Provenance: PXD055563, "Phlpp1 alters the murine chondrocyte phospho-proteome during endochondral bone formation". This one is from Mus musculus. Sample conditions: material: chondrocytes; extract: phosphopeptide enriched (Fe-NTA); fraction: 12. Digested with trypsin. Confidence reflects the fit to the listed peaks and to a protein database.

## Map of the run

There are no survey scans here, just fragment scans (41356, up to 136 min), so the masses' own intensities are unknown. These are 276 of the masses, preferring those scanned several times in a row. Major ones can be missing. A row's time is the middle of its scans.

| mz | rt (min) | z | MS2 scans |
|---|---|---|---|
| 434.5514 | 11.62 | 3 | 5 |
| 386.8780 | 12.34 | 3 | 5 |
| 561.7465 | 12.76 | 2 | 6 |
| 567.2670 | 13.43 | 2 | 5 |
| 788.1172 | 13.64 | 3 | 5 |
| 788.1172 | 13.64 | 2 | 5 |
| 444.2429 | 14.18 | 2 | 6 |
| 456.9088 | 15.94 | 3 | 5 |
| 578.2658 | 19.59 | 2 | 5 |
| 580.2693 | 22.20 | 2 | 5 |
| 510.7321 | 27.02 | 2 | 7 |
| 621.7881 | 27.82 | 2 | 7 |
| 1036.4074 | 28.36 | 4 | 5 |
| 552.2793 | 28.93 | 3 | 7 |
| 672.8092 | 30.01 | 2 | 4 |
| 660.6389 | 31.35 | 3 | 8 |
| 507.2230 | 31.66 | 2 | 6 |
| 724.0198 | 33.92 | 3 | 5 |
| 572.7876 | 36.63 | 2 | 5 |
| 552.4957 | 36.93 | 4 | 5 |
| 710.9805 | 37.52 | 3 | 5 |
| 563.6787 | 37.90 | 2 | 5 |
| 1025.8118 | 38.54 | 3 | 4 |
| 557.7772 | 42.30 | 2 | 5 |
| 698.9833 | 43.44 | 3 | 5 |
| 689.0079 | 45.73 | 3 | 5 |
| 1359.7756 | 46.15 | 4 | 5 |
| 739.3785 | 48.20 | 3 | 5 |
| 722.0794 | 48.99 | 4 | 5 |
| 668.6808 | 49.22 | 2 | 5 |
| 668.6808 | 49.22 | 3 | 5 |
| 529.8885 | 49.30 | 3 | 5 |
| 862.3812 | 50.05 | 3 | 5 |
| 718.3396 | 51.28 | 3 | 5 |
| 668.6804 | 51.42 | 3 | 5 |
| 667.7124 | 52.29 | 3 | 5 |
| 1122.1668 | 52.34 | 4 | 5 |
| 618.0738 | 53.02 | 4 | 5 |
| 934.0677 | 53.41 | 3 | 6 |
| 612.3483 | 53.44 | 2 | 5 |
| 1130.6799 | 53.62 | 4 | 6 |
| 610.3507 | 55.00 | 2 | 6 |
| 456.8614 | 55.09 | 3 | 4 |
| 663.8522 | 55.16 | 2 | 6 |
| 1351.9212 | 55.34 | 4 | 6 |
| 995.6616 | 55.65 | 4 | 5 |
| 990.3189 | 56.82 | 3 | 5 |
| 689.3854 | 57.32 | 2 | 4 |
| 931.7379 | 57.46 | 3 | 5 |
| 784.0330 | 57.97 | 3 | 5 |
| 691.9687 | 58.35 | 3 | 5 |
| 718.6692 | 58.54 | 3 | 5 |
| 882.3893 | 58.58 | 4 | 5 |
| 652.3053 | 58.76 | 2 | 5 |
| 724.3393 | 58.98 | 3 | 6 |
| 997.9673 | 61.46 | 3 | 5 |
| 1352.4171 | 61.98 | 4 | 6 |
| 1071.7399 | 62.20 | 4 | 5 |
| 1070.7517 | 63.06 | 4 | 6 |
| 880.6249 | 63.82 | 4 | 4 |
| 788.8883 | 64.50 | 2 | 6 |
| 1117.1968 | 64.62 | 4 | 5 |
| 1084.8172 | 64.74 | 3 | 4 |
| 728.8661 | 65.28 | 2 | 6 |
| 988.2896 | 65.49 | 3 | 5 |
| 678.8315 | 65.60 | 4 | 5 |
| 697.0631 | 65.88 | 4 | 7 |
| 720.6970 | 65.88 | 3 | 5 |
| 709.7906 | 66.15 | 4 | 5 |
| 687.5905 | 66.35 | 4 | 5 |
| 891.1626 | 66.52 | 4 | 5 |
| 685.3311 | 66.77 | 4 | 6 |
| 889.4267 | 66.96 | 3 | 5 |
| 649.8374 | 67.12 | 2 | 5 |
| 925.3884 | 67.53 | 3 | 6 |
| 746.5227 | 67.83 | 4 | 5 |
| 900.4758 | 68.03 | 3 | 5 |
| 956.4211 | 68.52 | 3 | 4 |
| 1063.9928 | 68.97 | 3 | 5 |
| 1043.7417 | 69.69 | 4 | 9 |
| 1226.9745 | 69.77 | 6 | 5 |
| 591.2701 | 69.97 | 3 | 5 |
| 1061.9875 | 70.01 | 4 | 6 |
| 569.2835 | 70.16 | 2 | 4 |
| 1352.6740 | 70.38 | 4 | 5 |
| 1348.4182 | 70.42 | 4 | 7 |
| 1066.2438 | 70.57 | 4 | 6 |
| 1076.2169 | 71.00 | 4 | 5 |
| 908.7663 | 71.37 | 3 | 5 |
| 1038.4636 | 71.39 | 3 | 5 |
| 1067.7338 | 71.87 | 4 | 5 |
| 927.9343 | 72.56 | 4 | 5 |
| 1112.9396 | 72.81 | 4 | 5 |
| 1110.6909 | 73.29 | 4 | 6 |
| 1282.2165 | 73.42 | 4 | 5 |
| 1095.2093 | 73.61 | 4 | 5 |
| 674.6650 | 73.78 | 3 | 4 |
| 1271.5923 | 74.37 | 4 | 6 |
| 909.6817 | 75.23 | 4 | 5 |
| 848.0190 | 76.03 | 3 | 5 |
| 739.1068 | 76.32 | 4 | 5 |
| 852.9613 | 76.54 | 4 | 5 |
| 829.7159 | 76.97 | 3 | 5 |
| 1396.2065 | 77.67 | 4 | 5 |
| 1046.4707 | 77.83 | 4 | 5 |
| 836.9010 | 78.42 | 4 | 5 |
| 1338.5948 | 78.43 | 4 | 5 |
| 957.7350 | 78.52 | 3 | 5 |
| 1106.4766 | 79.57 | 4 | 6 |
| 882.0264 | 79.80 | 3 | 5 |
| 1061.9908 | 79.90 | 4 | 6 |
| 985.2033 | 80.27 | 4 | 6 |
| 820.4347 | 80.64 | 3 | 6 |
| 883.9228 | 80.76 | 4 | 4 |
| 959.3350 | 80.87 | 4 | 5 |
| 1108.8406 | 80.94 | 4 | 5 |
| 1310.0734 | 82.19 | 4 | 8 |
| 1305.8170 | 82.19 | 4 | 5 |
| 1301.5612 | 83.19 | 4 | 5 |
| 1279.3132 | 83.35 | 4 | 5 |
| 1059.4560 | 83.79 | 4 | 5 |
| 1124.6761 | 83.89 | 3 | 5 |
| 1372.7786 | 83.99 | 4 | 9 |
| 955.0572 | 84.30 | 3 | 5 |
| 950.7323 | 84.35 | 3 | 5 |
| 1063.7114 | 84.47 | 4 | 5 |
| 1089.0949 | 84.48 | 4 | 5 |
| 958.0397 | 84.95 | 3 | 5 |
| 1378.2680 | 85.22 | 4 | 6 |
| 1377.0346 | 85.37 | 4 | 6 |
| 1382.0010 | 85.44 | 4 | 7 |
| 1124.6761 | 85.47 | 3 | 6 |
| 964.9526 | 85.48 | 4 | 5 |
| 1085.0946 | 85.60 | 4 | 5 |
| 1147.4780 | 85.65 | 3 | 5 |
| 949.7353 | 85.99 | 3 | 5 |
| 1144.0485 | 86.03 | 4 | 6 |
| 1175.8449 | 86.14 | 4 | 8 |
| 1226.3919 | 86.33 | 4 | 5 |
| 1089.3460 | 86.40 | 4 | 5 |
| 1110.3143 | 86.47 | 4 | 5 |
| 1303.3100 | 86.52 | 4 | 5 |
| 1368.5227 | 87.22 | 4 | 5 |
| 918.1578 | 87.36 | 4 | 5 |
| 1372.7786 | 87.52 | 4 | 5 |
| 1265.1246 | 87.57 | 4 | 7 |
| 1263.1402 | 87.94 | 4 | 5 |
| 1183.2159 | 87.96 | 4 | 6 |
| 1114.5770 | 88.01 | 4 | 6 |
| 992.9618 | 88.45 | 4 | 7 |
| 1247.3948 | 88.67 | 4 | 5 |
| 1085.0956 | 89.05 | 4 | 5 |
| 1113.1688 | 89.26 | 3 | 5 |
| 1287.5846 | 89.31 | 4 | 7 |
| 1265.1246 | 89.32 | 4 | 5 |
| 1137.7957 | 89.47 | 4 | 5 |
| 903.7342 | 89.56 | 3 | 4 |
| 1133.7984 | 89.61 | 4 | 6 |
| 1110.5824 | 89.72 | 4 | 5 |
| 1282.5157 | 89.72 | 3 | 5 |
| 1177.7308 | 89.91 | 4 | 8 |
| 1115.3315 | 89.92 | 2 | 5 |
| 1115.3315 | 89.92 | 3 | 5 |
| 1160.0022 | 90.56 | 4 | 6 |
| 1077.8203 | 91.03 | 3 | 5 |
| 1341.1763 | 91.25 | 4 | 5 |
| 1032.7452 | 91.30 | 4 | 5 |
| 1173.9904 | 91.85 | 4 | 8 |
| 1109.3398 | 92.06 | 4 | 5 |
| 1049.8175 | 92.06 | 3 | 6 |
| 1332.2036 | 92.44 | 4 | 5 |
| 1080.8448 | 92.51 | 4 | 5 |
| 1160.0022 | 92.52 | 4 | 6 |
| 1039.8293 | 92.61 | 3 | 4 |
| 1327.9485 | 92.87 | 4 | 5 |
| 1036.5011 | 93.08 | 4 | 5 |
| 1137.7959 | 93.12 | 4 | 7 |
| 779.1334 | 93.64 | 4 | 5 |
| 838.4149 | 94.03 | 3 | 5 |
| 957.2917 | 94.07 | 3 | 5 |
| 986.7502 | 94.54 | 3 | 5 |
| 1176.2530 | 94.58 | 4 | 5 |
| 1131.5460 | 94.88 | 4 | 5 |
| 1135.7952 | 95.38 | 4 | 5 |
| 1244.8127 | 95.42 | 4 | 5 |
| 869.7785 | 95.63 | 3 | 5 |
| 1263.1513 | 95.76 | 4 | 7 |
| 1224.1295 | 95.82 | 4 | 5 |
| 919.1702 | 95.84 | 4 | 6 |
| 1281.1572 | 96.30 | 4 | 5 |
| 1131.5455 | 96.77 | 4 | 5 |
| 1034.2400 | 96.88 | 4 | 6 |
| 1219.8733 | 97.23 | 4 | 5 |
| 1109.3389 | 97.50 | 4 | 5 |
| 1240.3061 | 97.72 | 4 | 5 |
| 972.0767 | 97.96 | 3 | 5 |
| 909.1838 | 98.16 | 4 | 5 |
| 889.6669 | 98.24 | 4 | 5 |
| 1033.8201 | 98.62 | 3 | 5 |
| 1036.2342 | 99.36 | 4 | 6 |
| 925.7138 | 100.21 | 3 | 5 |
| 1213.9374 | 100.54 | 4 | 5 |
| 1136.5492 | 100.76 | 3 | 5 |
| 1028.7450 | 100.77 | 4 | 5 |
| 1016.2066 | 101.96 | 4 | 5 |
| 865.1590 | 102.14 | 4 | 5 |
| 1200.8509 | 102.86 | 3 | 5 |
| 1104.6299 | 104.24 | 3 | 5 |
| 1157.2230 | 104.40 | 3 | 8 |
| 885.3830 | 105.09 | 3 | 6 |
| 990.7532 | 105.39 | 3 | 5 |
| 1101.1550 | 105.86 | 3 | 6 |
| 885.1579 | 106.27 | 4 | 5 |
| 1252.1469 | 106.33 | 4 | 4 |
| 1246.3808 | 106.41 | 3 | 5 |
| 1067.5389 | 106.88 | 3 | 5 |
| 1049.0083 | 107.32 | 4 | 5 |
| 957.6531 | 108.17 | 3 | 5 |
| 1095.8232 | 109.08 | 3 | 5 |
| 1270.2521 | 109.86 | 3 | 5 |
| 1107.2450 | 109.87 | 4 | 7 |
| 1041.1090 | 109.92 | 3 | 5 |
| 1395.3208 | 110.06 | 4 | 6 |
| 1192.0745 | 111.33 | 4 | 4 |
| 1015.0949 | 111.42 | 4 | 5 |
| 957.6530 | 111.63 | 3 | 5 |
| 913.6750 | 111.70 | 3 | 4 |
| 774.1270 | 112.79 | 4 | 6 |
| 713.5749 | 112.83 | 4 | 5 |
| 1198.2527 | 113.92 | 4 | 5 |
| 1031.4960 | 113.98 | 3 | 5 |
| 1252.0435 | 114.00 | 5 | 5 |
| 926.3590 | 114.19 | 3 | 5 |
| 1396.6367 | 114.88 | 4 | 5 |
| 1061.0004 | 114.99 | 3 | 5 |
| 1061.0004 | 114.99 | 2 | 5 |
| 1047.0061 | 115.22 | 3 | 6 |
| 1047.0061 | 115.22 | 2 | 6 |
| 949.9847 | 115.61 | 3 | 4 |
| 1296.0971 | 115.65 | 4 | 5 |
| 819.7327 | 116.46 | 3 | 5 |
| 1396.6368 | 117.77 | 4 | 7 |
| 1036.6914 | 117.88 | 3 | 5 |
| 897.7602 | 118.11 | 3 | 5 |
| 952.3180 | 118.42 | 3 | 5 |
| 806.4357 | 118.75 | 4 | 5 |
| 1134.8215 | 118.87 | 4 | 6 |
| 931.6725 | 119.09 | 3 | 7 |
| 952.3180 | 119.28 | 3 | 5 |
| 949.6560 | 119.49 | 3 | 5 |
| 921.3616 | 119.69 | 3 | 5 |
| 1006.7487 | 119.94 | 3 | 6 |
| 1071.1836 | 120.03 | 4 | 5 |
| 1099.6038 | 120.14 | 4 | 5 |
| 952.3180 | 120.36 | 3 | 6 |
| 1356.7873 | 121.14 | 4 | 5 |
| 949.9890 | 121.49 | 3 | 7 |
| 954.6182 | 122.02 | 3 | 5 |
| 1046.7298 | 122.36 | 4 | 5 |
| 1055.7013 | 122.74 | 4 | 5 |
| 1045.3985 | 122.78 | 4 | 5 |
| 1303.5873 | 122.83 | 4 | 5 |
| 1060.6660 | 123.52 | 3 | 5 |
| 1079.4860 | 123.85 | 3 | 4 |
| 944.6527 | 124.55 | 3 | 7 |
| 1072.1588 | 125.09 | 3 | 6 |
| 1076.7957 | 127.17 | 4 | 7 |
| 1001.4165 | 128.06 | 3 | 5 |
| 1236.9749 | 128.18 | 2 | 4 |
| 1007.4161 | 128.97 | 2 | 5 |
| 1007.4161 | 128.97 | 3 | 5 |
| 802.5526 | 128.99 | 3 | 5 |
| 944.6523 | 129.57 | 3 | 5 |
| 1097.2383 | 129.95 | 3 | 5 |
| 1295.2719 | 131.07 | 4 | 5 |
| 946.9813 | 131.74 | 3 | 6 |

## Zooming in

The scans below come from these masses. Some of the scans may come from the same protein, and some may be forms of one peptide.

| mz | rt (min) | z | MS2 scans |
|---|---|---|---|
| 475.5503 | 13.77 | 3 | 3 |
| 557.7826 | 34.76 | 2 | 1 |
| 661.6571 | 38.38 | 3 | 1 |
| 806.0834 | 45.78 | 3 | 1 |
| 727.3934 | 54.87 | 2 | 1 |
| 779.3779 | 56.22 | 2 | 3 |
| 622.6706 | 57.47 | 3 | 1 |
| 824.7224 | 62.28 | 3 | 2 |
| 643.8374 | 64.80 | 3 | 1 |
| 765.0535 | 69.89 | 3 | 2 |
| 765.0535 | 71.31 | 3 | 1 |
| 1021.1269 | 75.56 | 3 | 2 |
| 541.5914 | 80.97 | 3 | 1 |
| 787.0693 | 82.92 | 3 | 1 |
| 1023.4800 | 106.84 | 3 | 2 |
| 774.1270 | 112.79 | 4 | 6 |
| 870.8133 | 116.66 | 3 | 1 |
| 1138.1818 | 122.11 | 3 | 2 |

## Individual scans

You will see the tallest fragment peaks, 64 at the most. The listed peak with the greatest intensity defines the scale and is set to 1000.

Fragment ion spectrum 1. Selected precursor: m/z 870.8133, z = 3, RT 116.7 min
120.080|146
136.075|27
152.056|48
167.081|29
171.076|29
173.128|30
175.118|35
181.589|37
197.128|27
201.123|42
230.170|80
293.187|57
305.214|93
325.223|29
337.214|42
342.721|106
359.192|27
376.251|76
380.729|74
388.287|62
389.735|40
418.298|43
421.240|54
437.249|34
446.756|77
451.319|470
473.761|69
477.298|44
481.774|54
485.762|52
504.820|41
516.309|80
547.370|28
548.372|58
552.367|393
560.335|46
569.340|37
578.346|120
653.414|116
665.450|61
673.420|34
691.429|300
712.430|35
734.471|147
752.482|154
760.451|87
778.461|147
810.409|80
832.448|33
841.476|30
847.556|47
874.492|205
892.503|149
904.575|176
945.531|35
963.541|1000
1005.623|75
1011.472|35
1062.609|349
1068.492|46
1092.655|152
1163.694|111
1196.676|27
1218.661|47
Possible peptides:
1) (tmtpro)-ATTLSNAVSSLASTGLS(ph)LTK(tmtpro) (99%)
Source protein: Phosphatidylinositol-binding clathrin assembly protein (Picalm, Q7M6Y3)
Annotation: LS-CO internal = 173.128 | LS internal = 201.123 | intact tag = 305.214 | SSLA internal = 359.192 | b1 = 376.251 | y1 = 451.319 | b2 = 477.298 | y2 = 552.367 | b3-H2O = 560.335 | b3 = 578.346 | y3 = 665.450 | b4-H2O = 673.420 | b4 = 691.429 | y4-H3PO4 = 734.471 | b5-H2O = 760.451 | b5 = 778.461 | y4 = 832.448 | y5-H3PO4 = 847.556 | b6-H2O = 874.492 | b6 = 892.503 | y6-H3PO4 = 904.575 | y5 = 945.531 | b7 = 963.541 | y7-H3PO4 = 1005.623 | b8 = 1062.609 | y8-H3PO4 = 1092.655 | y9-H3PO4 = 1163.694 | b10-H2O = 1218.661

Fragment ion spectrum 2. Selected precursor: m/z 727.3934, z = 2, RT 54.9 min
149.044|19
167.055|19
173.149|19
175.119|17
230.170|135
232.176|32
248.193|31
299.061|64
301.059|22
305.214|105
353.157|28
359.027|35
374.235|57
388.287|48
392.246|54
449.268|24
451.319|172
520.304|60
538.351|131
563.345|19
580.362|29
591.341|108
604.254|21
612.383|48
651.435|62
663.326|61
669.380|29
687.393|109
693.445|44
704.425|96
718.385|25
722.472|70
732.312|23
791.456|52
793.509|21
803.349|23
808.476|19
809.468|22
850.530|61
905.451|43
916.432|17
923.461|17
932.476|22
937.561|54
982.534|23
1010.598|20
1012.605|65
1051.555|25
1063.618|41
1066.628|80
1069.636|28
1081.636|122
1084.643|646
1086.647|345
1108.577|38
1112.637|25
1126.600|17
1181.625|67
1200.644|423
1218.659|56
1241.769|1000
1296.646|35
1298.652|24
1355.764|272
Possible peptides:
1) (tmtpro)-T(ph)TTDISK(tmtpro) (15%)
2) (tmtpro)-TT(ph)TDISK(tmtpro) (5%)
3) (tmtpro)-ES(ph)TTLSK(tmtpro) (5%)
4) anything else (75%)
Source protein: Oviduct-specific glycoprotein (Ovgp1, Q62010), if the peptide is right
Annotation under the best match: intact tag = 305.214 | y1 = 451.319 | y2 = 538.351 | y3 = 651.435 | precursor-H2O++ = 718.385 | b4 = 803.349 | b5 = 916.432

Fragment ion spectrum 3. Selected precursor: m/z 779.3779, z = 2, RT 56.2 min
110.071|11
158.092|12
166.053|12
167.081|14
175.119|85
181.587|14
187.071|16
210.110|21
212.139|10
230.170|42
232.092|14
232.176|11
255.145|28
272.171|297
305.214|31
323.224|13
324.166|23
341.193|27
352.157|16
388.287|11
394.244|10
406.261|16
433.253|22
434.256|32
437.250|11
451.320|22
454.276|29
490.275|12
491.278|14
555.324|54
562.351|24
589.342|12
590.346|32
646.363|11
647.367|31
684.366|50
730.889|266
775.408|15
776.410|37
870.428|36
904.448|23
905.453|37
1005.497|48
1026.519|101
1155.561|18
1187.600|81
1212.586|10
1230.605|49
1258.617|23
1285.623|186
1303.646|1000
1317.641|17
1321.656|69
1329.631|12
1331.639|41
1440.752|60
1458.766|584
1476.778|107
Possible peptides:
1) (tmtpro)-EGVGEETLS(ph)PR (98%)
Source protein: Cingulin-like protein 1 (Cgnl1, Q6AW69)
Annotation: y1-NH3 = 158.092 | y1 = 175.119 | y2-NH3 = 255.145 | y2 = 272.171 | intact tag = 305.214 | y3-H3PO4 = 341.193 | a1 = 406.261 | b1 = 434.256 | y4-H3PO4 = 454.276 | b2 = 491.278 | y5-H3PO4 = 555.324 | a3 = 562.351 | b3 = 590.346 | b4 = 647.367 | y6-H3PO4 = 684.366 | b5 = 776.410 | y8-H3PO4 = 870.428 | b6 = 905.453 | y10-H3PO4 = 1026.519

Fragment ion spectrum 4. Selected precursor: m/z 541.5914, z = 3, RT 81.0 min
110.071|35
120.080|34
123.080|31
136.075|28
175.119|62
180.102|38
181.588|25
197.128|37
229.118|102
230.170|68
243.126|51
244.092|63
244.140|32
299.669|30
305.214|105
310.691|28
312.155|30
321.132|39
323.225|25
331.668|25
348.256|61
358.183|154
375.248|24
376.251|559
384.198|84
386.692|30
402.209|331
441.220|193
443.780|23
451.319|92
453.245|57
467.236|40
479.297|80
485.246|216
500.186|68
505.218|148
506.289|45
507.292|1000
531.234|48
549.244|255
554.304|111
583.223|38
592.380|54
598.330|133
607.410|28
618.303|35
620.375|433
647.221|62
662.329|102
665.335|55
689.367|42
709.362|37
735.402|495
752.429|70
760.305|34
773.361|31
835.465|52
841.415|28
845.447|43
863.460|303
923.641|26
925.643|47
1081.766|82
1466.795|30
Possible peptides:
1) (tmtpro)-AMLDQLM(ox)GTS(ph)R (90%)
2) (tmtpro)-AMLDQLM(ox)GT(ph)SR (10%)
The fragments leave the site open.
Source protein: Putative RNA-binding protein Luc7-like 2 (Luc7l2, Q7TNC4)
Annotation under the best match: y1 = 175.119 | LD internal = 229.118 | DQ internal = 244.092 | y2-H3PO4 = 244.140 | intact tag = 305.214 | y6-H3PO4++ = 331.668 | a1 = 348.256 | b1 = 376.251 | y4-H3PO4 = 402.209 | a2 = 479.297 | y4 = 500.186 | b2 = 507.292 | y5-H3PO4 = 549.244 | y5-CH4SO = 583.223 | a3 = 592.380 | b3 = 620.375 | y5 = 647.221 | y6-H3PO4 = 662.329 | b4 = 735.402 | y6 = 760.305 | a5 = 835.465 | b5-H2O = 845.447 | b5 = 863.460

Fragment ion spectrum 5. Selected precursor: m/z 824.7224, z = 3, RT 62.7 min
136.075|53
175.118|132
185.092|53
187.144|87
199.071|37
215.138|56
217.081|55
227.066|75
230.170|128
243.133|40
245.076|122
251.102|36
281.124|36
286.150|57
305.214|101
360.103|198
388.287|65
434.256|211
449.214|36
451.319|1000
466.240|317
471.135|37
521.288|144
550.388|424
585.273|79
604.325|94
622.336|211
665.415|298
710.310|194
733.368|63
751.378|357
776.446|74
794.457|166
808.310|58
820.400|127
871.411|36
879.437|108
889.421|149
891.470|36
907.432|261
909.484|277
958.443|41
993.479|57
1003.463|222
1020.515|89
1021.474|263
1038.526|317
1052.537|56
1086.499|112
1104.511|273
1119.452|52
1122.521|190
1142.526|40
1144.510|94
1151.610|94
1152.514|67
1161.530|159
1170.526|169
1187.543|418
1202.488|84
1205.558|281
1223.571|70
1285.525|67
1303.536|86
Possible peptides:
1) (tmtpro)-ESTES(ph)SNTTIEDEDVK(tmtpro) (60%)
2) (tmtpro)-ESTESS(ph)NTTIEDEDVK(tmtpro) (40%)
The fragments leave the site open.
Source protein: Isoform 2 of Calcium/calmodulin-dependent protein kinase type II subunit delta (Camk2d, Q6PHZ2-2) (or a close relative)
Annotation under the best match: TI-CO internal = 187.144 | TI internal = 215.138 | ED-CO internal = 217.081 | ED-H2O internal = 227.066 | IE internal = 243.133 | ED internal = 245.076 | intact tag = 305.214 | DED internal = 360.103 | b1 = 434.256 | y1 = 451.319 | b2 = 521.288 | y2 = 550.388 | b3-H2O = 604.325 | b3 = 622.336 | y3 = 665.415 | b4-H2O = 733.368 | b4 = 751.378 | y4-H2O = 776.446 | y4 = 794.457 | b5-H3PO4 = 820.400 | y5-H2O = 891.470 | b6-H3PO4 = 907.432 | y5 = 909.484 | y6-H2O = 1020.515 | b7-H3PO4 = 1021.474 | y6 = 1038.526 | b7 = 1119.452 | b8-H3PO4 = 1122.521 | y7 = 1151.610 | b8-H2O = 1202.488 | b9-H3PO4 = 1223.571 | b9-H2O = 1303.536

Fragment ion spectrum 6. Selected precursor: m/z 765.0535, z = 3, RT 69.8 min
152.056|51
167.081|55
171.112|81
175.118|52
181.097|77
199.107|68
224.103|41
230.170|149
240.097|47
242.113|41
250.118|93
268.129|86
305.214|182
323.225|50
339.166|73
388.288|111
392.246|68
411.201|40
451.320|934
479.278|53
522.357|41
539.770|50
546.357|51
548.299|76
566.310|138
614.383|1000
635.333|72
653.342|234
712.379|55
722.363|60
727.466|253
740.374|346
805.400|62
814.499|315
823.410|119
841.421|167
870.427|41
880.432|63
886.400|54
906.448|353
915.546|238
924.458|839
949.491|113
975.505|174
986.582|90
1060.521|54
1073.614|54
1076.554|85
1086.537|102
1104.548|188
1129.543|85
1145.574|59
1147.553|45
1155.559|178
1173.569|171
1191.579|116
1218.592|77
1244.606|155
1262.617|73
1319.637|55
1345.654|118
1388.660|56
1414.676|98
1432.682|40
Possible peptides:
1) (tmtpro)-SSSSSTT(ph)PTSATSLYK(tmtpro) (90%)
2) (tmtpro)-SSSSSTTPT(ph)SATSLYK(tmtpro) (5%)
The fragments leave the site open.
Source protein: Cingulin-like protein 1 (Cgnl1, Q6AW69)
Annotation under the best match: PT-CO internal = 171.112 | PT-H2O internal = 181.097 | PT internal = 199.107 | intact tag = 305.214 | b1 = 392.246 | y1 = 451.320 | b2 = 479.278 | b3-H2O = 548.299 | b3 = 566.310 | y2 = 614.383 | b4-H2O = 635.333 | b4 = 653.342 | a5 = 712.379 | b5-H2O = 722.363 | y3 = 727.466 | b5 = 740.374 | y4 = 814.499 | b6-H2O = 823.410 | b6 = 841.421 | y5 = 915.546 | b7-H3PO4 = 924.458 | y6 = 986.582 | y7 = 1073.614

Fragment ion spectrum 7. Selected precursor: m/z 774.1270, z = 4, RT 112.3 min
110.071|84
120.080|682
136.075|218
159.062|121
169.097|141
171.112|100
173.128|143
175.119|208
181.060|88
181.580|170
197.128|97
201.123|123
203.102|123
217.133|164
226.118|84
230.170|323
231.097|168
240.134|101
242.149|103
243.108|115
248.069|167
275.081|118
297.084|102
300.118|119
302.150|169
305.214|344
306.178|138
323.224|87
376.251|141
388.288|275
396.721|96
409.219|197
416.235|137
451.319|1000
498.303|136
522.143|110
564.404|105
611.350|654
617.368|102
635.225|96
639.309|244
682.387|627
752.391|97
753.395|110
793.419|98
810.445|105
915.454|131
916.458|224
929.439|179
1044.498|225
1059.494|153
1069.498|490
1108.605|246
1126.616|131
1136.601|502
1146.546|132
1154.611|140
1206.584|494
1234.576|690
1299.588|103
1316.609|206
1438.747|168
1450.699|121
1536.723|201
Possible peptides:
1) (tmtpro)-SRS(ph)VDSAFPFGLQGNTEYLTEFSR at M+1 (60%)
2) (tmtpro)-S(ph)RSVDSAFPFGLQGNTEYLTEFSR at M+1 (25%)
The fragments leave the site open.
Source protein: Cingulin-like protein 1 (Cgnl1, Q6AW69)
Annotation under the best match: imm F = 120.080 | imm Y = 136.075 | y1 = 175.119 | PFG internal = 302.150 | intact tag = 305.214 | y3 = 409.219 | b5-H3PO4++ = 416.235 | b3-H3PO4 = 617.368 | y5 = 639.309 | y6 = 752.391 | y6 isotope = 753.395 | y7 = 915.454 | y7 isotope = 916.458 | b5 = 929.439 | y8 = 1044.498 | b7-H2O = 1069.498 | b8-H3PO4 = 1136.601 | a8 = 1206.584 | b8 = 1234.576 | y11-NH3 = 1299.588 | y11 = 1316.609

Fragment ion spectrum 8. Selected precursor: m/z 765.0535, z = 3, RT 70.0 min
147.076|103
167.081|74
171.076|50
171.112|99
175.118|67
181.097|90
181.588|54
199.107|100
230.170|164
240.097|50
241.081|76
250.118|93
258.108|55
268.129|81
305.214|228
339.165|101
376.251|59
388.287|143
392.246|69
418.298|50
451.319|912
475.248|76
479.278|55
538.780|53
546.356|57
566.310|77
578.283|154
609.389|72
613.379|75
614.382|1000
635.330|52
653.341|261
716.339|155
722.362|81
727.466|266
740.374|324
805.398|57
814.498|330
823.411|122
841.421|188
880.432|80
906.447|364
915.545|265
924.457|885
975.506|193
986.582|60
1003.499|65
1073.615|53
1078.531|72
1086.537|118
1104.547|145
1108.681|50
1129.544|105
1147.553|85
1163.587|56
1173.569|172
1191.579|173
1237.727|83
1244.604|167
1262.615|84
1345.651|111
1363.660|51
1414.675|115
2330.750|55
Same precursor as scan 6 and at about the same time. Shared peaks include scan 6's b6, y1, y2, y3, y4, y5, y6 and y7.
Possible peptides:
1) (tmtpro)-SSSSSTT(ph)PTSATSLYK(tmtpro) (90%)
2) (tmtpro)-SSSSSTTPT(ph)SATSLYK(tmtpro) (5%)
The fragments leave the site open.
Source protein: Cingulin-like protein 1 (Cgnl1, Q6AW69)
Annotation under the best match: PT-CO internal = 171.112 | PT-H2O internal = 181.097 | PT internal = 199.107 | intact tag = 305.214 | b1 = 392.246 | y1 = 451.319 | b2 = 479.278 | b3 = 566.310 | y2 = 614.382 | b4-H2O = 635.330 | b4 = 653.341 | b5-H2O = 722.362 | y3 = 727.466 | b5 = 740.374 | y4 = 814.498 | b6-H2O = 823.411 | b6 = 841.421 | y5 = 915.545 | b7-H3PO4 = 924.457 | y6 = 986.582 | y7 = 1073.615

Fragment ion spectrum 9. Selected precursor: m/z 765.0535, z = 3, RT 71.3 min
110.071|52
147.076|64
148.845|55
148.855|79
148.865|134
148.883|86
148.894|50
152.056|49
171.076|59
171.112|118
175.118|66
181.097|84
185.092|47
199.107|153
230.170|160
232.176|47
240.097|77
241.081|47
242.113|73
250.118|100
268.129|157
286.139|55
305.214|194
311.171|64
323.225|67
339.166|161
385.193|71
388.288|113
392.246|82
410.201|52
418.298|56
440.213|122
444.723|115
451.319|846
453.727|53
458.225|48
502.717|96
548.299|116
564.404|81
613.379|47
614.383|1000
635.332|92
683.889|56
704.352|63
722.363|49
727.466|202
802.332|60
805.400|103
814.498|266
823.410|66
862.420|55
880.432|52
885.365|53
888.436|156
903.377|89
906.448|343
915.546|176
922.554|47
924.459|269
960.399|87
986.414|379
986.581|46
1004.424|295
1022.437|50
Possible peptides:
1) (tmtpro)-SSS(ph)SSTTPTSATSLYK(tmtpro) (45%)
2) (tmtpro)-SS(ph)SSSTTPTSATSLYK(tmtpro) (40%)
3) (tmtpro)-SSSS(ph)STTPTSATSLYK(tmtpro) (10%)
The fragments leave the site open.
Source protein: Cingulin-like protein 1 (Cgnl1, Q6AW69)
Annotation under the best match: TP-CO internal = 171.112 | TP-H2O internal = 181.097 | TP internal = 199.107 | PTS-H2O internal = 268.129 | PTS internal = 286.139 | intact tag = 305.214 | b1 = 392.246 | y1 = 451.319 | PTSAT internal = 458.225 | b3-H3PO4 = 548.299 | y2 = 614.383 | b4-H3PO4 = 635.332 | b5-H3PO4 = 722.363 | y3 = 727.466 | b5-H2O = 802.332 | y4 = 814.498 | b6-H3PO4 = 823.410 | b6-H2O = 903.377 | y5 = 915.546 | b7-H3PO4 = 924.459 | y6 = 986.581 | b7-H2O = 1004.424 | b7 = 1022.437

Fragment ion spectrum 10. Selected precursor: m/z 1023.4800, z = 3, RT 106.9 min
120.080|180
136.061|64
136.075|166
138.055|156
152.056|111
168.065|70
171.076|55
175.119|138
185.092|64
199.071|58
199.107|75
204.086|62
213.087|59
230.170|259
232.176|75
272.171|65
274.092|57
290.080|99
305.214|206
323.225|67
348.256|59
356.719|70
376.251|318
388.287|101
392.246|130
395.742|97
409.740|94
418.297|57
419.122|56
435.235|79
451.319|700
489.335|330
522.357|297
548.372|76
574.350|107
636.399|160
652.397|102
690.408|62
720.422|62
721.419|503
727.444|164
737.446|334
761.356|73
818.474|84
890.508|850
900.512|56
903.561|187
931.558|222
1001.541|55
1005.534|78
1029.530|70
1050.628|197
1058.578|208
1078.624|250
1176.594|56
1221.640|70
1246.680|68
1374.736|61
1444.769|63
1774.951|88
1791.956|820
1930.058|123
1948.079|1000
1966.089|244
Possible peptides:
1) (tmtpro)-ALYS(ph)PLFPTSEC(cam)EEC(cam)YTNAK(tmtpro) (99%)
Source protein: Uncharacterized protein KIAA0232 (Kiaa0232, Q80U59)
Annotation: imm F = 120.080 | imm Y = 136.075 | intact tag = 305.214 | a1 = 348.256 | b1 = 376.251 | EC(cam)E internal = 419.122 | y1 = 451.319 | b2 = 489.335 | y2 = 522.357 | y3 = 636.399 | b3 = 652.397 | y4-NH3 = 720.422 | b4-H3PO4 = 721.419 | y4 = 737.446 | b5-H3PO4 = 818.474 | y5 = 900.512 | b6-H3PO4 = 931.558 | a6 = 1001.541 | b6 = 1029.530 | b7-H3PO4 = 1078.624 | b7 = 1176.594

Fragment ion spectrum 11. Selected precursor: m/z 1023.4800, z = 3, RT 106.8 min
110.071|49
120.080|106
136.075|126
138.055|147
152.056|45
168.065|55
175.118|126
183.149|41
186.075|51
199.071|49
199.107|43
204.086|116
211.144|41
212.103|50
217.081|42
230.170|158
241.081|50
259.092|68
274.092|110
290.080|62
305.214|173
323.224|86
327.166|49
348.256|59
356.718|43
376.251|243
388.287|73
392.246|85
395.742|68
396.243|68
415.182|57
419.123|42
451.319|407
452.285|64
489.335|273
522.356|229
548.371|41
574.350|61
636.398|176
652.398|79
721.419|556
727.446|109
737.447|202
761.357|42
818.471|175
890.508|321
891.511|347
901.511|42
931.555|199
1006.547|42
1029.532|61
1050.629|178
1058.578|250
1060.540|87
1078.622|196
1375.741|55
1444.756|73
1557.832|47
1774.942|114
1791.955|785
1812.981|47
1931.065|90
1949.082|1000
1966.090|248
The same precursor as scan 10 and at about the same time. Shared peaks include that scan's b1, b2, b3, b6, y1, y2, y3 and y4.
Possible peptides:
1) (tmtpro)-ALYS(ph)PLFPTSEC(cam)EEC(cam)YTNAK(tmtpro) (99%)
Source protein: Uncharacterized protein KIAA0232 (Kiaa0232, Q80U59)
Annotation: imm F = 120.080 | imm Y = 136.075 | intact tag = 305.214 | a1 = 348.256 | b1 = 376.251 | PTSE internal = 415.182 | EC(cam)E internal = 419.123 | y1 = 451.319 | b2 = 489.335 | y2 = 522.356 | y3 = 636.398 | b3 = 652.398 | b4-H3PO4 = 721.419 | y4 = 737.447 | b5-H3PO4 = 818.471 | b6-H3PO4 = 931.555 | b6 = 1029.532 | y6 = 1060.540 | b7-H3PO4 = 1078.622

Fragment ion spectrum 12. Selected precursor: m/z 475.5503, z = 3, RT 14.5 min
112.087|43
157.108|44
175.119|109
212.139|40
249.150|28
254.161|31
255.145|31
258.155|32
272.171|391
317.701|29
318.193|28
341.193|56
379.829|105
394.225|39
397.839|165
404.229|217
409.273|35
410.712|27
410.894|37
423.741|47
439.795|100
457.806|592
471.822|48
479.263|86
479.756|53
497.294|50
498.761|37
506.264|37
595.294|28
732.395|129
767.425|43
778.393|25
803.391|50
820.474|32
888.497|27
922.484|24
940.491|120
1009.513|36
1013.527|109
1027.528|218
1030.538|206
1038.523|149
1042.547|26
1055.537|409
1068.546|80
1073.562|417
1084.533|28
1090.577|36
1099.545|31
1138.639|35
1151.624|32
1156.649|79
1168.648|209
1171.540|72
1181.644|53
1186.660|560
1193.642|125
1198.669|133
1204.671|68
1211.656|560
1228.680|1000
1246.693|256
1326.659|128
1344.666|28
Possible peptides:
1) (tmtpro)-S(ph)SRDRS(ph)PR (55%)
2) (tmtpro)-SS(ph)RDRS(ph)PR (35%)
The fragments leave the site open.
Source protein: Putative RNA-binding protein Luc7-like 2 (Luc7l2, Q7TNC4)
Annotation under the best match: imm R-NH3 = 112.087 | y1-H2O = 157.108 | y1 = 175.119 | y4-H3PO4++ = 249.150 | y2-H2O = 254.161 | y2-NH3 = 255.145 | y2 = 272.171 | y3-H3PO4 = 341.193 | y4-H3PO4 = 497.294 | b4-H3PO4 = 732.395 | b5-H3PO4 = 888.497

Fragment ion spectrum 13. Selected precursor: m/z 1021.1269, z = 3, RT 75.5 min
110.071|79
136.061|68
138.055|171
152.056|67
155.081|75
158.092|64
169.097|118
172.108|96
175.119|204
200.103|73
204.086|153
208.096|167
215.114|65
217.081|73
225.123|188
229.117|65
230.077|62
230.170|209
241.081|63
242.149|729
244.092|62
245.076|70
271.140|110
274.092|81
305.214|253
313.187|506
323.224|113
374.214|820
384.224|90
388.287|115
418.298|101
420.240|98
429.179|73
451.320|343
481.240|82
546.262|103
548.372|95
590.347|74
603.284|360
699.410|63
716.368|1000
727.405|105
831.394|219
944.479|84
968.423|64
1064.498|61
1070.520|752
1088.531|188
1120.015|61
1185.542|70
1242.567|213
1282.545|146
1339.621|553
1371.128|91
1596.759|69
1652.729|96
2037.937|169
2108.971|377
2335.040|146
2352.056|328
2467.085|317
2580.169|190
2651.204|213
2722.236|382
Possible peptides: unknown

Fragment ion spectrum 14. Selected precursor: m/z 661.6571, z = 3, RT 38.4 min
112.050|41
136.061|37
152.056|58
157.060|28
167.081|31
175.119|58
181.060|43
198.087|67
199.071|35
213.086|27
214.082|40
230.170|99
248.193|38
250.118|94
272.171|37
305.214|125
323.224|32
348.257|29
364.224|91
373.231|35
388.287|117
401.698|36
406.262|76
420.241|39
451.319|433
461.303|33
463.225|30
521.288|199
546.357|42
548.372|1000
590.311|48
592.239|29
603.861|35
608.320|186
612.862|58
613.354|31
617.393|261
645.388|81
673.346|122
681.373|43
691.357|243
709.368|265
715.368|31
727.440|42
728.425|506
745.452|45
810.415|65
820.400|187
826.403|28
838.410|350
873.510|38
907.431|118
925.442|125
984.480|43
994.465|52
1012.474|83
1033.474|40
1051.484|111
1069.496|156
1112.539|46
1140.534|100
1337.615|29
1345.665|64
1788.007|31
Possible peptides:
1) (tmtpro)-TDSTESSGAQS(ph)PK(tmtpro) (99%)
Source protein: a variant or close relative of Adenomatous polyposis coli protein (Apc, Q61315)
Annotation: intact tag = 305.214 | y4-H3PO4++ = 373.231 | b1 = 406.262 | y1 = 451.319 | b2 = 521.288 | y2 = 548.372 | b3-H2O = 590.311 | b3 = 608.320 | y3-H3PO4 = 617.393 | a4 = 681.373 | b4-H2O = 691.357 | b4 = 709.368 | y3 = 715.368 | y4-H3PO4 = 745.452 | a5 = 810.415 | b5-H2O = 820.400 | y4-NH3 = 826.403 | b5 = 838.410 | y6-H3PO4 = 873.510 | b6-H2O = 907.431 | b6 = 925.442 | a7 = 984.480 | b7-H2O = 994.465 | b7 = 1012.474 | b8-H2O = 1051.484 | b8 = 1069.496 | a9 = 1112.539 | b9 = 1140.534 | b11-H3PO4 = 1337.615

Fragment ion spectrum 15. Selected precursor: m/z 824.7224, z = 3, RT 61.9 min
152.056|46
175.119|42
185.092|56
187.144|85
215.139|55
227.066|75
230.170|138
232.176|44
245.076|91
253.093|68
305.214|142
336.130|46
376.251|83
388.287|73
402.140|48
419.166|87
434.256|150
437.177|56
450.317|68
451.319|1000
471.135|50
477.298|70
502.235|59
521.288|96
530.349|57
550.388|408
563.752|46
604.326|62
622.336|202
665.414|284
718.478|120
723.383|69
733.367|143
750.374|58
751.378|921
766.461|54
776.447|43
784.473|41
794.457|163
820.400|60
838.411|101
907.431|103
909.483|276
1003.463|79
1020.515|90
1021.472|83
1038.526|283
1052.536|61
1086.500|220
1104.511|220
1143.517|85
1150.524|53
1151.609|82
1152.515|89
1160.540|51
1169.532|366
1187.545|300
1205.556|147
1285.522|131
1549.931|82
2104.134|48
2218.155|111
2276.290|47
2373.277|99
Possible peptides:
1) (tmtpro)-ESTESS(ph)NTTIEDEDVK(tmtpro) (75%)
2) (tmtpro)-ESTESSNT(ph)TIEDEDVK(tmtpro) (15%)
3) (tmtpro)-ESTESSNTT(ph)IEDEDVK(tmtpro) (10%)
The fragments leave the site open.
Source protein: Isoform 2 of Calcium/calmodulin-dependent protein kinase type II subunit delta (Camk2d, Q6PHZ2-2) (or a close relative)
Annotation under the best match: TI-CO internal = 187.144 | TI internal = 215.139 | ED-H2O internal = 227.066 | ED internal = 245.076 | intact tag = 305.214 | b1 = 434.256 | y1 = 451.319 | b2 = 521.288 | y2 = 550.388 | b3-H2O = 604.326 | b3 = 622.336 | y3 = 665.414 | a4 = 723.383 | b4-H2O = 733.367 | b4 = 751.378 | y4-H2O = 776.447 | y4 = 794.457 | b5-H2O = 820.400 | b5 = 838.411 | b6-H3PO4 = 907.431 | y5 = 909.483 | y6-H2O = 1020.515 | b7-H3PO4 = 1021.472 | y6 = 1038.526 | y7 = 1151.609

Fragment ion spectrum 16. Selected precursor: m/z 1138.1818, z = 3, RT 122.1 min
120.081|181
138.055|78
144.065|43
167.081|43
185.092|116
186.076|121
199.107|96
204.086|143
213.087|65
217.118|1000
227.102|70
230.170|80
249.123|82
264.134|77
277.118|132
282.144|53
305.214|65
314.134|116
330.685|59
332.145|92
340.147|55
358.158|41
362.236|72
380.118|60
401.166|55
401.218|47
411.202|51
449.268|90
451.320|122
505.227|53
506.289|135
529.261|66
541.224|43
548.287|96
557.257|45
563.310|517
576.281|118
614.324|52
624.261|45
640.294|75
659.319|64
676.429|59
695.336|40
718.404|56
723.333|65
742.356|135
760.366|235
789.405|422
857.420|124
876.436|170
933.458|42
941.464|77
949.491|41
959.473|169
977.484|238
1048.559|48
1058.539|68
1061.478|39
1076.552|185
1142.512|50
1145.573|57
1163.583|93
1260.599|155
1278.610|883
Possible peptides:
1) (tmtpro)-GSGGPESTVSDPPSFFTT(ph)PTSDGVFELDPT (50%)
2) (tmtpro)-GSGGPESTVSDPPSFFTTPTS(ph)DGVFELDPT (10%)
3) (tmtpro)-GSGGPESTVSDPPS(ph)FFTTPTSDGVFELDPT (10%)
4) (tmtpro)-GSGGPESTVSDPPSFFT(ph)TPTSDGVFELDPT (10%)
5) anything else (20%)
The fragments leave the site open.
Source protein: Dual specificity protein phosphatase (Dusp9, Q7TNL7)
Annotation under the best match: imm F = 120.081 | PS-H2O internal = 167.081 | PS internal = 185.092 | y2-H2O = 199.107 | DP internal = 213.087 | y2 = 217.118 | PE internal = 227.102 | FT internal = 249.123 | PPS-H2O internal = 264.134 | FE internal = 277.118 | PPS internal = 282.144 | intact tag = 305.214 | y3-H2O = 314.134 | y3 = 332.145 | ELD internal = 358.158 | b1 = 362.236 | TT(ph)P internal = 380.118 | PTSD internal = 401.166 | b2 = 449.268 | FELD internal = 505.227 | b3 = 506.289 | PTSDGV internal = 557.257 | b4 = 563.310 | PPSFF internal = 576.281 | b6 = 789.405 | b7 = 876.436 | a8 = 949.491 | b8-H2O = 959.473 | b8 = 977.484 | a9 = 1048.559 | b9-H2O = 1058.539 | y10-H2O = 1061.478 | b9 = 1076.552 | b10-H2O = 1145.573 | b10 = 1163.583 | b11-H2O = 1260.599 | b11 = 1278.610

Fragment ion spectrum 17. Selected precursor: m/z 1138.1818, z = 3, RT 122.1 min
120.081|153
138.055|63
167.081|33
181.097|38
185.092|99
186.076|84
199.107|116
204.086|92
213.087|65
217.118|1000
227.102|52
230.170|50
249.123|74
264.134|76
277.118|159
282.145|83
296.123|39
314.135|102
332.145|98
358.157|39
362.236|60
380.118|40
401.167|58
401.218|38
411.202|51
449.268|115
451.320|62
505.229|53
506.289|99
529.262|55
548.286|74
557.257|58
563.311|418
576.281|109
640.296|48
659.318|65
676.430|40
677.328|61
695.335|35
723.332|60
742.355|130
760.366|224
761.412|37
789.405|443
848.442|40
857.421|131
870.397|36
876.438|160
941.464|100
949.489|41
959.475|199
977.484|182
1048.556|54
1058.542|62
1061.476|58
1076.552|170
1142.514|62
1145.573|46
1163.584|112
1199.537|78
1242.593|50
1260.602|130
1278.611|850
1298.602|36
Possible peptides:
1) (tmtpro)-GSGGPESTVSDPPSFFTT(ph)PTSDGVFELDPT (50%)
2) (tmtpro)-GSGGPESTVSDPPSFFTTPTS(ph)DGVFELDPT (20%)
3) (tmtpro)-GSGGPESTVSDPPSFFT(ph)TPTSDGVFELDPT (10%)
4) (tmtpro)-GSGGPESTVSDPPS(ph)FFTTPTSDGVFELDPT (5%)
5) anything else (15%)
The fragments leave the site open.
Source protein: Dual specificity protein phosphatase (Dusp9, Q7TNL7)
Annotation under the best match: imm F = 120.081 | PS-H2O internal = 167.081 | PS internal = 185.092 | y2-H2O = 199.107 | DP internal = 213.087 | y2 = 217.118 | PE internal = 227.102 | FT internal = 249.123 | PPS-H2O internal = 264.134 | FE internal = 277.118 | PPS internal = 282.145 | y3-H2O = 314.135 | y3 = 332.145 | b1 = 362.236 | TT(ph)P internal = 380.118 | PTSD internal = 401.167 | b2 = 449.268 | FELD internal = 505.229 | b3 = 506.289 | PTSDGV internal = 557.257 | b4 = 563.311 | PPSFF internal = 576.281 | PPSFFT internal = 677.328 | a6 = 761.412 | b6 = 789.405 | a7 = 848.442 | b7 = 876.438 | a8 = 949.489 | b8-H2O = 959.475 | b8 = 977.484 | a9 = 1048.556 | b9-H2O = 1058.542 | y10-H2O = 1061.476 | b9 = 1076.552 | b10-H2O = 1145.573 | b10 = 1163.584 | b11-H2O = 1260.602 | b11 = 1278.611

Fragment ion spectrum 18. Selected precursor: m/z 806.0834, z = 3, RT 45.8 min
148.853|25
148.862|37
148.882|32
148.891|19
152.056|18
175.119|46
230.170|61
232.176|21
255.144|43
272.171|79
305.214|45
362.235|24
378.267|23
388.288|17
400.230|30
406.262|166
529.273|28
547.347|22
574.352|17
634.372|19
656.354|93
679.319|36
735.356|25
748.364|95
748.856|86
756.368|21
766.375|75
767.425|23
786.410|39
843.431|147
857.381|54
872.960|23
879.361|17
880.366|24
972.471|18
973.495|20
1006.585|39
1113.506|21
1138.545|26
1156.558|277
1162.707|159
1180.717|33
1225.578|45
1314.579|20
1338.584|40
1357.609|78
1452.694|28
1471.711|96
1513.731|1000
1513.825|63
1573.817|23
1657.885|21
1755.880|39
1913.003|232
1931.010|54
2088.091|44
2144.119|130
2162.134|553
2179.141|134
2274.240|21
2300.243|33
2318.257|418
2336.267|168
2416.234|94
Possible peptides:
1) (tmtpro)-TPASK(tmtpro)S(ph)PSEGPGATTSPR (95%)
2) (tmtpro)-TPASK(tmtpro)SPS(ph)EGPGATTSPR (5%)
The fragments leave the site open.
Source protein: Adenomatous polyposis coli protein (Apc, Q61315)
Annotation under the best match: y1 = 175.119 | y2-NH3 = 255.144 | y2 = 272.171 | intact tag = 305.214 | a1 = 378.267 | b1 = 406.262 | b5++ = 547.347 | b3 = 574.352 | y8 = 786.410 | y9 = 843.431 | y15-H3PO4++ = 872.960 | y10 = 972.471 | y12-H2O = 1138.545 | y12 = 1156.558 | b6-H3PO4 = 1162.707 | y13-H3PO4 = 1225.578 | b9 = 1573.817 | y14-H3PO4 = 1657.885 | y17-H3PO4 = 1913.003 | precursor = 2416.234

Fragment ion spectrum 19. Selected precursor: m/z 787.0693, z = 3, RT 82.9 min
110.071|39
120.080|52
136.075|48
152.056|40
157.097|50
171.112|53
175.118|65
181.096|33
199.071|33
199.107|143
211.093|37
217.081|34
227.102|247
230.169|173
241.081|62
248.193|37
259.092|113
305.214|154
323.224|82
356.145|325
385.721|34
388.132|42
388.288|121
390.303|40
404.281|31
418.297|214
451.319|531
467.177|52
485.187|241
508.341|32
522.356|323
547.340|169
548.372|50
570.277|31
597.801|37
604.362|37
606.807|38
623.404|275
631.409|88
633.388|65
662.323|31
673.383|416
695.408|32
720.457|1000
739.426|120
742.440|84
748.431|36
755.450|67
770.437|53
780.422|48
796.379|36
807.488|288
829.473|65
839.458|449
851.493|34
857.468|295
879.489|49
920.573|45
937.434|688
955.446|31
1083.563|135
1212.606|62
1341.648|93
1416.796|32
Possible peptides:
1) (tmtpro)-LEGS(ph)PSPEEELSPTAK(tmtpro) (99%)
Source protein: Uncharacterized protein KIAA0232 (Kiaa0232, Q80U59)
Annotation: PT-CO internal = 171.112 | PT-H2O internal = 181.096 | PT internal = 199.107 | PE internal = 227.102 | EE-H2O internal = 241.081 | EE internal = 259.092 | intact tag = 305.214 | PEE internal = 356.145 | EEE internal = 388.132 | a1 = 390.303 | b1 = 418.297 | y1 = 451.319 | PEEE internal = 485.187 | y2 = 522.356 | b2 = 547.340 | b3 = 604.362 | y3 = 623.404 | b4-H3PO4 = 673.383 | y4 = 720.457 | b5-H3PO4 = 770.437 | y5 = 807.488 | b6-H3PO4 = 857.468 | y6 = 920.573 | b6-H2O = 937.434 | b6 = 955.446 | b8-H3PO4 = 1083.563 | b9-H3PO4 = 1212.606 | b10-H3PO4 = 1341.648

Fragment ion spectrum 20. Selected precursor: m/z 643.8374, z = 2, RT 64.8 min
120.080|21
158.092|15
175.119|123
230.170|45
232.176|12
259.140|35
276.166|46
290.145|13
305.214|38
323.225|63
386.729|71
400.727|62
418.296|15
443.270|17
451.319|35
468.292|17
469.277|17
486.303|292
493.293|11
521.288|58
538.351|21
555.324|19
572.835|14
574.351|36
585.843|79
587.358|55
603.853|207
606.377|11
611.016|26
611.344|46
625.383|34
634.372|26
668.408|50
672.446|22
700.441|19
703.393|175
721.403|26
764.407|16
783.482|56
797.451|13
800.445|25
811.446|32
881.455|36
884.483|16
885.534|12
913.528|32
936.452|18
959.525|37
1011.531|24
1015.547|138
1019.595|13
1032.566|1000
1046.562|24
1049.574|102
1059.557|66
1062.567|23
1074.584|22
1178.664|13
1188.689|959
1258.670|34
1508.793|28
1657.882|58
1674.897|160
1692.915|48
Possible peptides:
1) (tmtpro)-SELS(ph)PITR (99%)
Source protein: Adenomatous polyposis coli protein (Apc, Q61315)
Annotation: y1-NH3 = 158.092 | y1 = 175.119 | y2-NH3 = 259.140 | y2 = 276.166 | intact tag = 305.214 | y4-H2O = 468.292 | y4-NH3 = 469.277 | y4 = 486.303 | a2 = 493.293 | b2 = 521.288 | y5-H3PO4 = 555.324 | a3 = 606.377 | b3 = 634.372 | y6-H3PO4 = 668.408 | b4-H3PO4 = 703.393 | y7-H3PO4 = 797.451 | b5-H3PO4 = 800.445 | b6-H3PO4 = 913.528

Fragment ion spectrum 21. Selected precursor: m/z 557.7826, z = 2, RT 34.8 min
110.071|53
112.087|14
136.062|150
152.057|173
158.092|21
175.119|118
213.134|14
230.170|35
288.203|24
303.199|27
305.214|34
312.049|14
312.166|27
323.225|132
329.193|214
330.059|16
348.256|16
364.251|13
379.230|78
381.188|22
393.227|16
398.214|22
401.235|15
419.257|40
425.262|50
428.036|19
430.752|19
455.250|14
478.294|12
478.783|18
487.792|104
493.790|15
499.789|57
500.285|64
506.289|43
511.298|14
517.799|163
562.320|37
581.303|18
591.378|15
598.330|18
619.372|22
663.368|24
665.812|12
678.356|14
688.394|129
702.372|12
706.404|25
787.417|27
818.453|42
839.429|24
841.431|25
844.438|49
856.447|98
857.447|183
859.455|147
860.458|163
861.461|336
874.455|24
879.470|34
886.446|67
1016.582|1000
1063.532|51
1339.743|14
Possible peptides:
1) (tmtpro)-NSIS(ph)PGR (99%)
Source protein: Adenomatous polyposis coli protein (Apc, Q61315)
Annotation: imm R-NH3 = 112.087 | y1-NH3 = 158.092 | y1 = 175.119 | intact tag = 305.214 | y3-NH3 = 312.166 | y3 = 329.193 | y4-H3PO4 = 398.214 | b1 = 419.257 | a2 = 478.294 | b2 = 506.289 | y5-H3PO4 = 511.298 | a3 = 591.378 | y6-H3PO4 = 598.330 | b3 = 619.372 | b4-H3PO4 = 688.394

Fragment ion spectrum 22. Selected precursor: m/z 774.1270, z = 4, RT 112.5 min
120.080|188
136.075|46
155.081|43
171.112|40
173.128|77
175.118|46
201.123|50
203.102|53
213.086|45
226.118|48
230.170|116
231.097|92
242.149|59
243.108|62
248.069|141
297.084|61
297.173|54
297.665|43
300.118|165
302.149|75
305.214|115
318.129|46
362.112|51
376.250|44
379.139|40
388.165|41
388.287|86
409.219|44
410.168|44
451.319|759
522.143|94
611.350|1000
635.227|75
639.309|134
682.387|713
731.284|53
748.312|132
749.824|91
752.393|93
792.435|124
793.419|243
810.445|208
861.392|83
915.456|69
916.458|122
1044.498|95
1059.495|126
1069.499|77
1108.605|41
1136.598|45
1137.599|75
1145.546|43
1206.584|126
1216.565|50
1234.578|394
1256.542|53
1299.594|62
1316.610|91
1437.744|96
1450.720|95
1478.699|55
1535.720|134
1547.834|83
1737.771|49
Possible peptides:
1) (tmtpro)-SRSVDS(ph)AFPFGLQGNTEYLTEFSR at M+1 (35%)
2) (tmtpro)-SRS(ph)VDSAFPFGLQGNTEYLTEFSR at M+1 (30%)
3) (tmtpro)-S(ph)RSVDSAFPFGLQGNTEYLTEFSR at M+1 (20%)
The fragments leave the site open.
Source protein: Cingulin-like protein 1 (Cgnl1, Q6AW69)
Annotation under the best match: imm F = 120.080 | imm Y = 136.075 | y1 = 175.118 | PFG internal = 302.149 | intact tag = 305.214 | y3 = 409.219 | y5 = 639.309 | y6 = 752.393 | y7 = 915.456 | y7 isotope = 916.458 | y8 = 1044.498 | b7-H2O = 1069.499 | b8-H3PO4 = 1136.598 | b8-H3PO4 isotope = 1137.599 | y9 = 1145.546 | a8 = 1206.584 | b8-H2O = 1216.565 | b8 = 1234.578 | y11-NH3 = 1299.594 | y11 = 1316.610 | b11-H3PO4 = 1437.744 | b10 = 1478.699 | b11 = 1535.720

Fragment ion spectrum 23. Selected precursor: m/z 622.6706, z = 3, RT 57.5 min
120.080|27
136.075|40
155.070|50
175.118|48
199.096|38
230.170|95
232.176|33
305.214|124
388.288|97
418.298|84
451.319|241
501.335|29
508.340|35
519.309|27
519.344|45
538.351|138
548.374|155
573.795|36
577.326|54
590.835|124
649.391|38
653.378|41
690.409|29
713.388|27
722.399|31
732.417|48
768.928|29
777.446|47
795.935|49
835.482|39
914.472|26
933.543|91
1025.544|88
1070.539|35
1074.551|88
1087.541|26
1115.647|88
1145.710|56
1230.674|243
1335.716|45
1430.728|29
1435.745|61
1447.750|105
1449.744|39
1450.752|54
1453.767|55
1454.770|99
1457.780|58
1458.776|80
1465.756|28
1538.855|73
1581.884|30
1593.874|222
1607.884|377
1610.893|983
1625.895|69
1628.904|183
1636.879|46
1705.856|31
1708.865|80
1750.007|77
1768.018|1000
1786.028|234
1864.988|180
Possible peptides:
1) (tmtpro)-ANSISRLS(ph)DSK(tmtpro) (99%)
Source protein: Centrosomal protein of 170 kDa (Cep170, Q6A065)
Annotation: intact tag = 305.214 | y1 = 451.319 | y2 = 538.351 | b3 = 577.326 | y3 = 653.378 | b4 = 690.409 | y4-H3PO4 = 722.399 | b5 = 777.446 | y5-H3PO4 = 835.482 | b6 = 933.543 | b8-H3PO4 = 1115.647 | b9-H3PO4 = 1230.674

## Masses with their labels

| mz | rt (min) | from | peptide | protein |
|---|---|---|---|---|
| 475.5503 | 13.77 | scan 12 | (tmtpro)-S(ph)SRDRS(ph)PR (site uncertain) | Luc7l2 |
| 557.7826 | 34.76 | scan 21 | (tmtpro)-NSIS(ph)PGR | Apc |
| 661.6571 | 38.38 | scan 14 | (tmtpro)-TDSTESSGAQS(ph)PK(tmtpro) | a variant or close relative of Apc |
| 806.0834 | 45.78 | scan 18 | (tmtpro)-TPASK(tmtpro)S(ph)PSEGPGATTSPR (site uncertain) | Apc |
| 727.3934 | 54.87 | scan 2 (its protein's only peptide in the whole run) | (tmtpro)-T(ph)TTDISK(tmtpro) (only a guess) | Ovgp1, if the peptide is right (rests on one peptide) |
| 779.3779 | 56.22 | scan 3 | (tmtpro)-EGVGEETLS(ph)PR | Cgnl1 |
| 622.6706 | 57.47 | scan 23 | (tmtpro)-ANSISRLS(ph)DSK(tmtpro) | Cep170 |
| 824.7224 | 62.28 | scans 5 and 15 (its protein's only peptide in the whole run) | (tmtpro)-ESTESS(ph)NTTIEDEDVK(tmtpro) (site uncertain) | Camk2d (or a close relative) (rests on one peptide) |
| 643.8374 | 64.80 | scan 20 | (tmtpro)-SELS(ph)PITR | Apc |
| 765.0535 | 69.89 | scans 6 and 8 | (tmtpro)-SSSSSTT(ph)PTSATSLYK(tmtpro) (site uncertain) | Cgnl1 |
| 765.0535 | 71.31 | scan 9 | (tmtpro)-SSS(ph)SSTTPTSATSLYK(tmtpro) (site uncertain) | Cgnl1 |
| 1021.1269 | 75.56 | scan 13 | unassigned | - |
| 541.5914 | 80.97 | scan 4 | (tmtpro)-AMLDQLM(ox)GTS(ph)R (site uncertain) | Luc7l2 |
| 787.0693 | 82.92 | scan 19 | (tmtpro)-LEGS(ph)PSPEEELSPTAK(tmtpro) | Kiaa0232 |
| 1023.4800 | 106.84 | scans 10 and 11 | (tmtpro)-ALYS(ph)PLFPTSEC(cam)EEC(cam)YTNAK(tmtpro) | Kiaa0232 |
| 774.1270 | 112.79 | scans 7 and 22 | (tmtpro)-SRS(ph)VDSAFPFGLQGNTEYLTEFSR at M+1 (site uncertain) | Cgnl1 |
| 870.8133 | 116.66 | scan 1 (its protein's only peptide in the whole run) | (tmtpro)-ATTLSNAVSSLASTGLS(ph)LTK(tmtpro) | Picalm (rests on one peptide) |
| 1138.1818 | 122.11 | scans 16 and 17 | (tmtpro)-GSGGPESTVSDPPSFFTT(ph)PTSDGVFELDPT (site uncertain) | Dusp9 |

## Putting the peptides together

- Scans 3, 6, 7, 8, 9 and 22: 3 peptides of Cingulin-like protein 1 (Cgnl1, Q6AW69). These scans cover residues 244-254, 297-312 and 387-410 of its 1297 residues.
- Scans 4 and 12: 2 peptides of Putative RNA-binding protein Luc7-like 2 (Luc7l2, Q7TNC4). These scans cover residues 9-19 and 353-360 of its 392 residues.
- Scans 10, 11 and 19: 2 peptides of Uncharacterized protein KIAA0232 (Kiaa0232, Q80U59). These scans cover residues 152-167 and 1292-1311 of its 1396 residues.
- Scans 14, 18, 20 and 21: 4 peptides of Adenomatous polyposis coli protein (Apc, Q61315) or of its close relatives.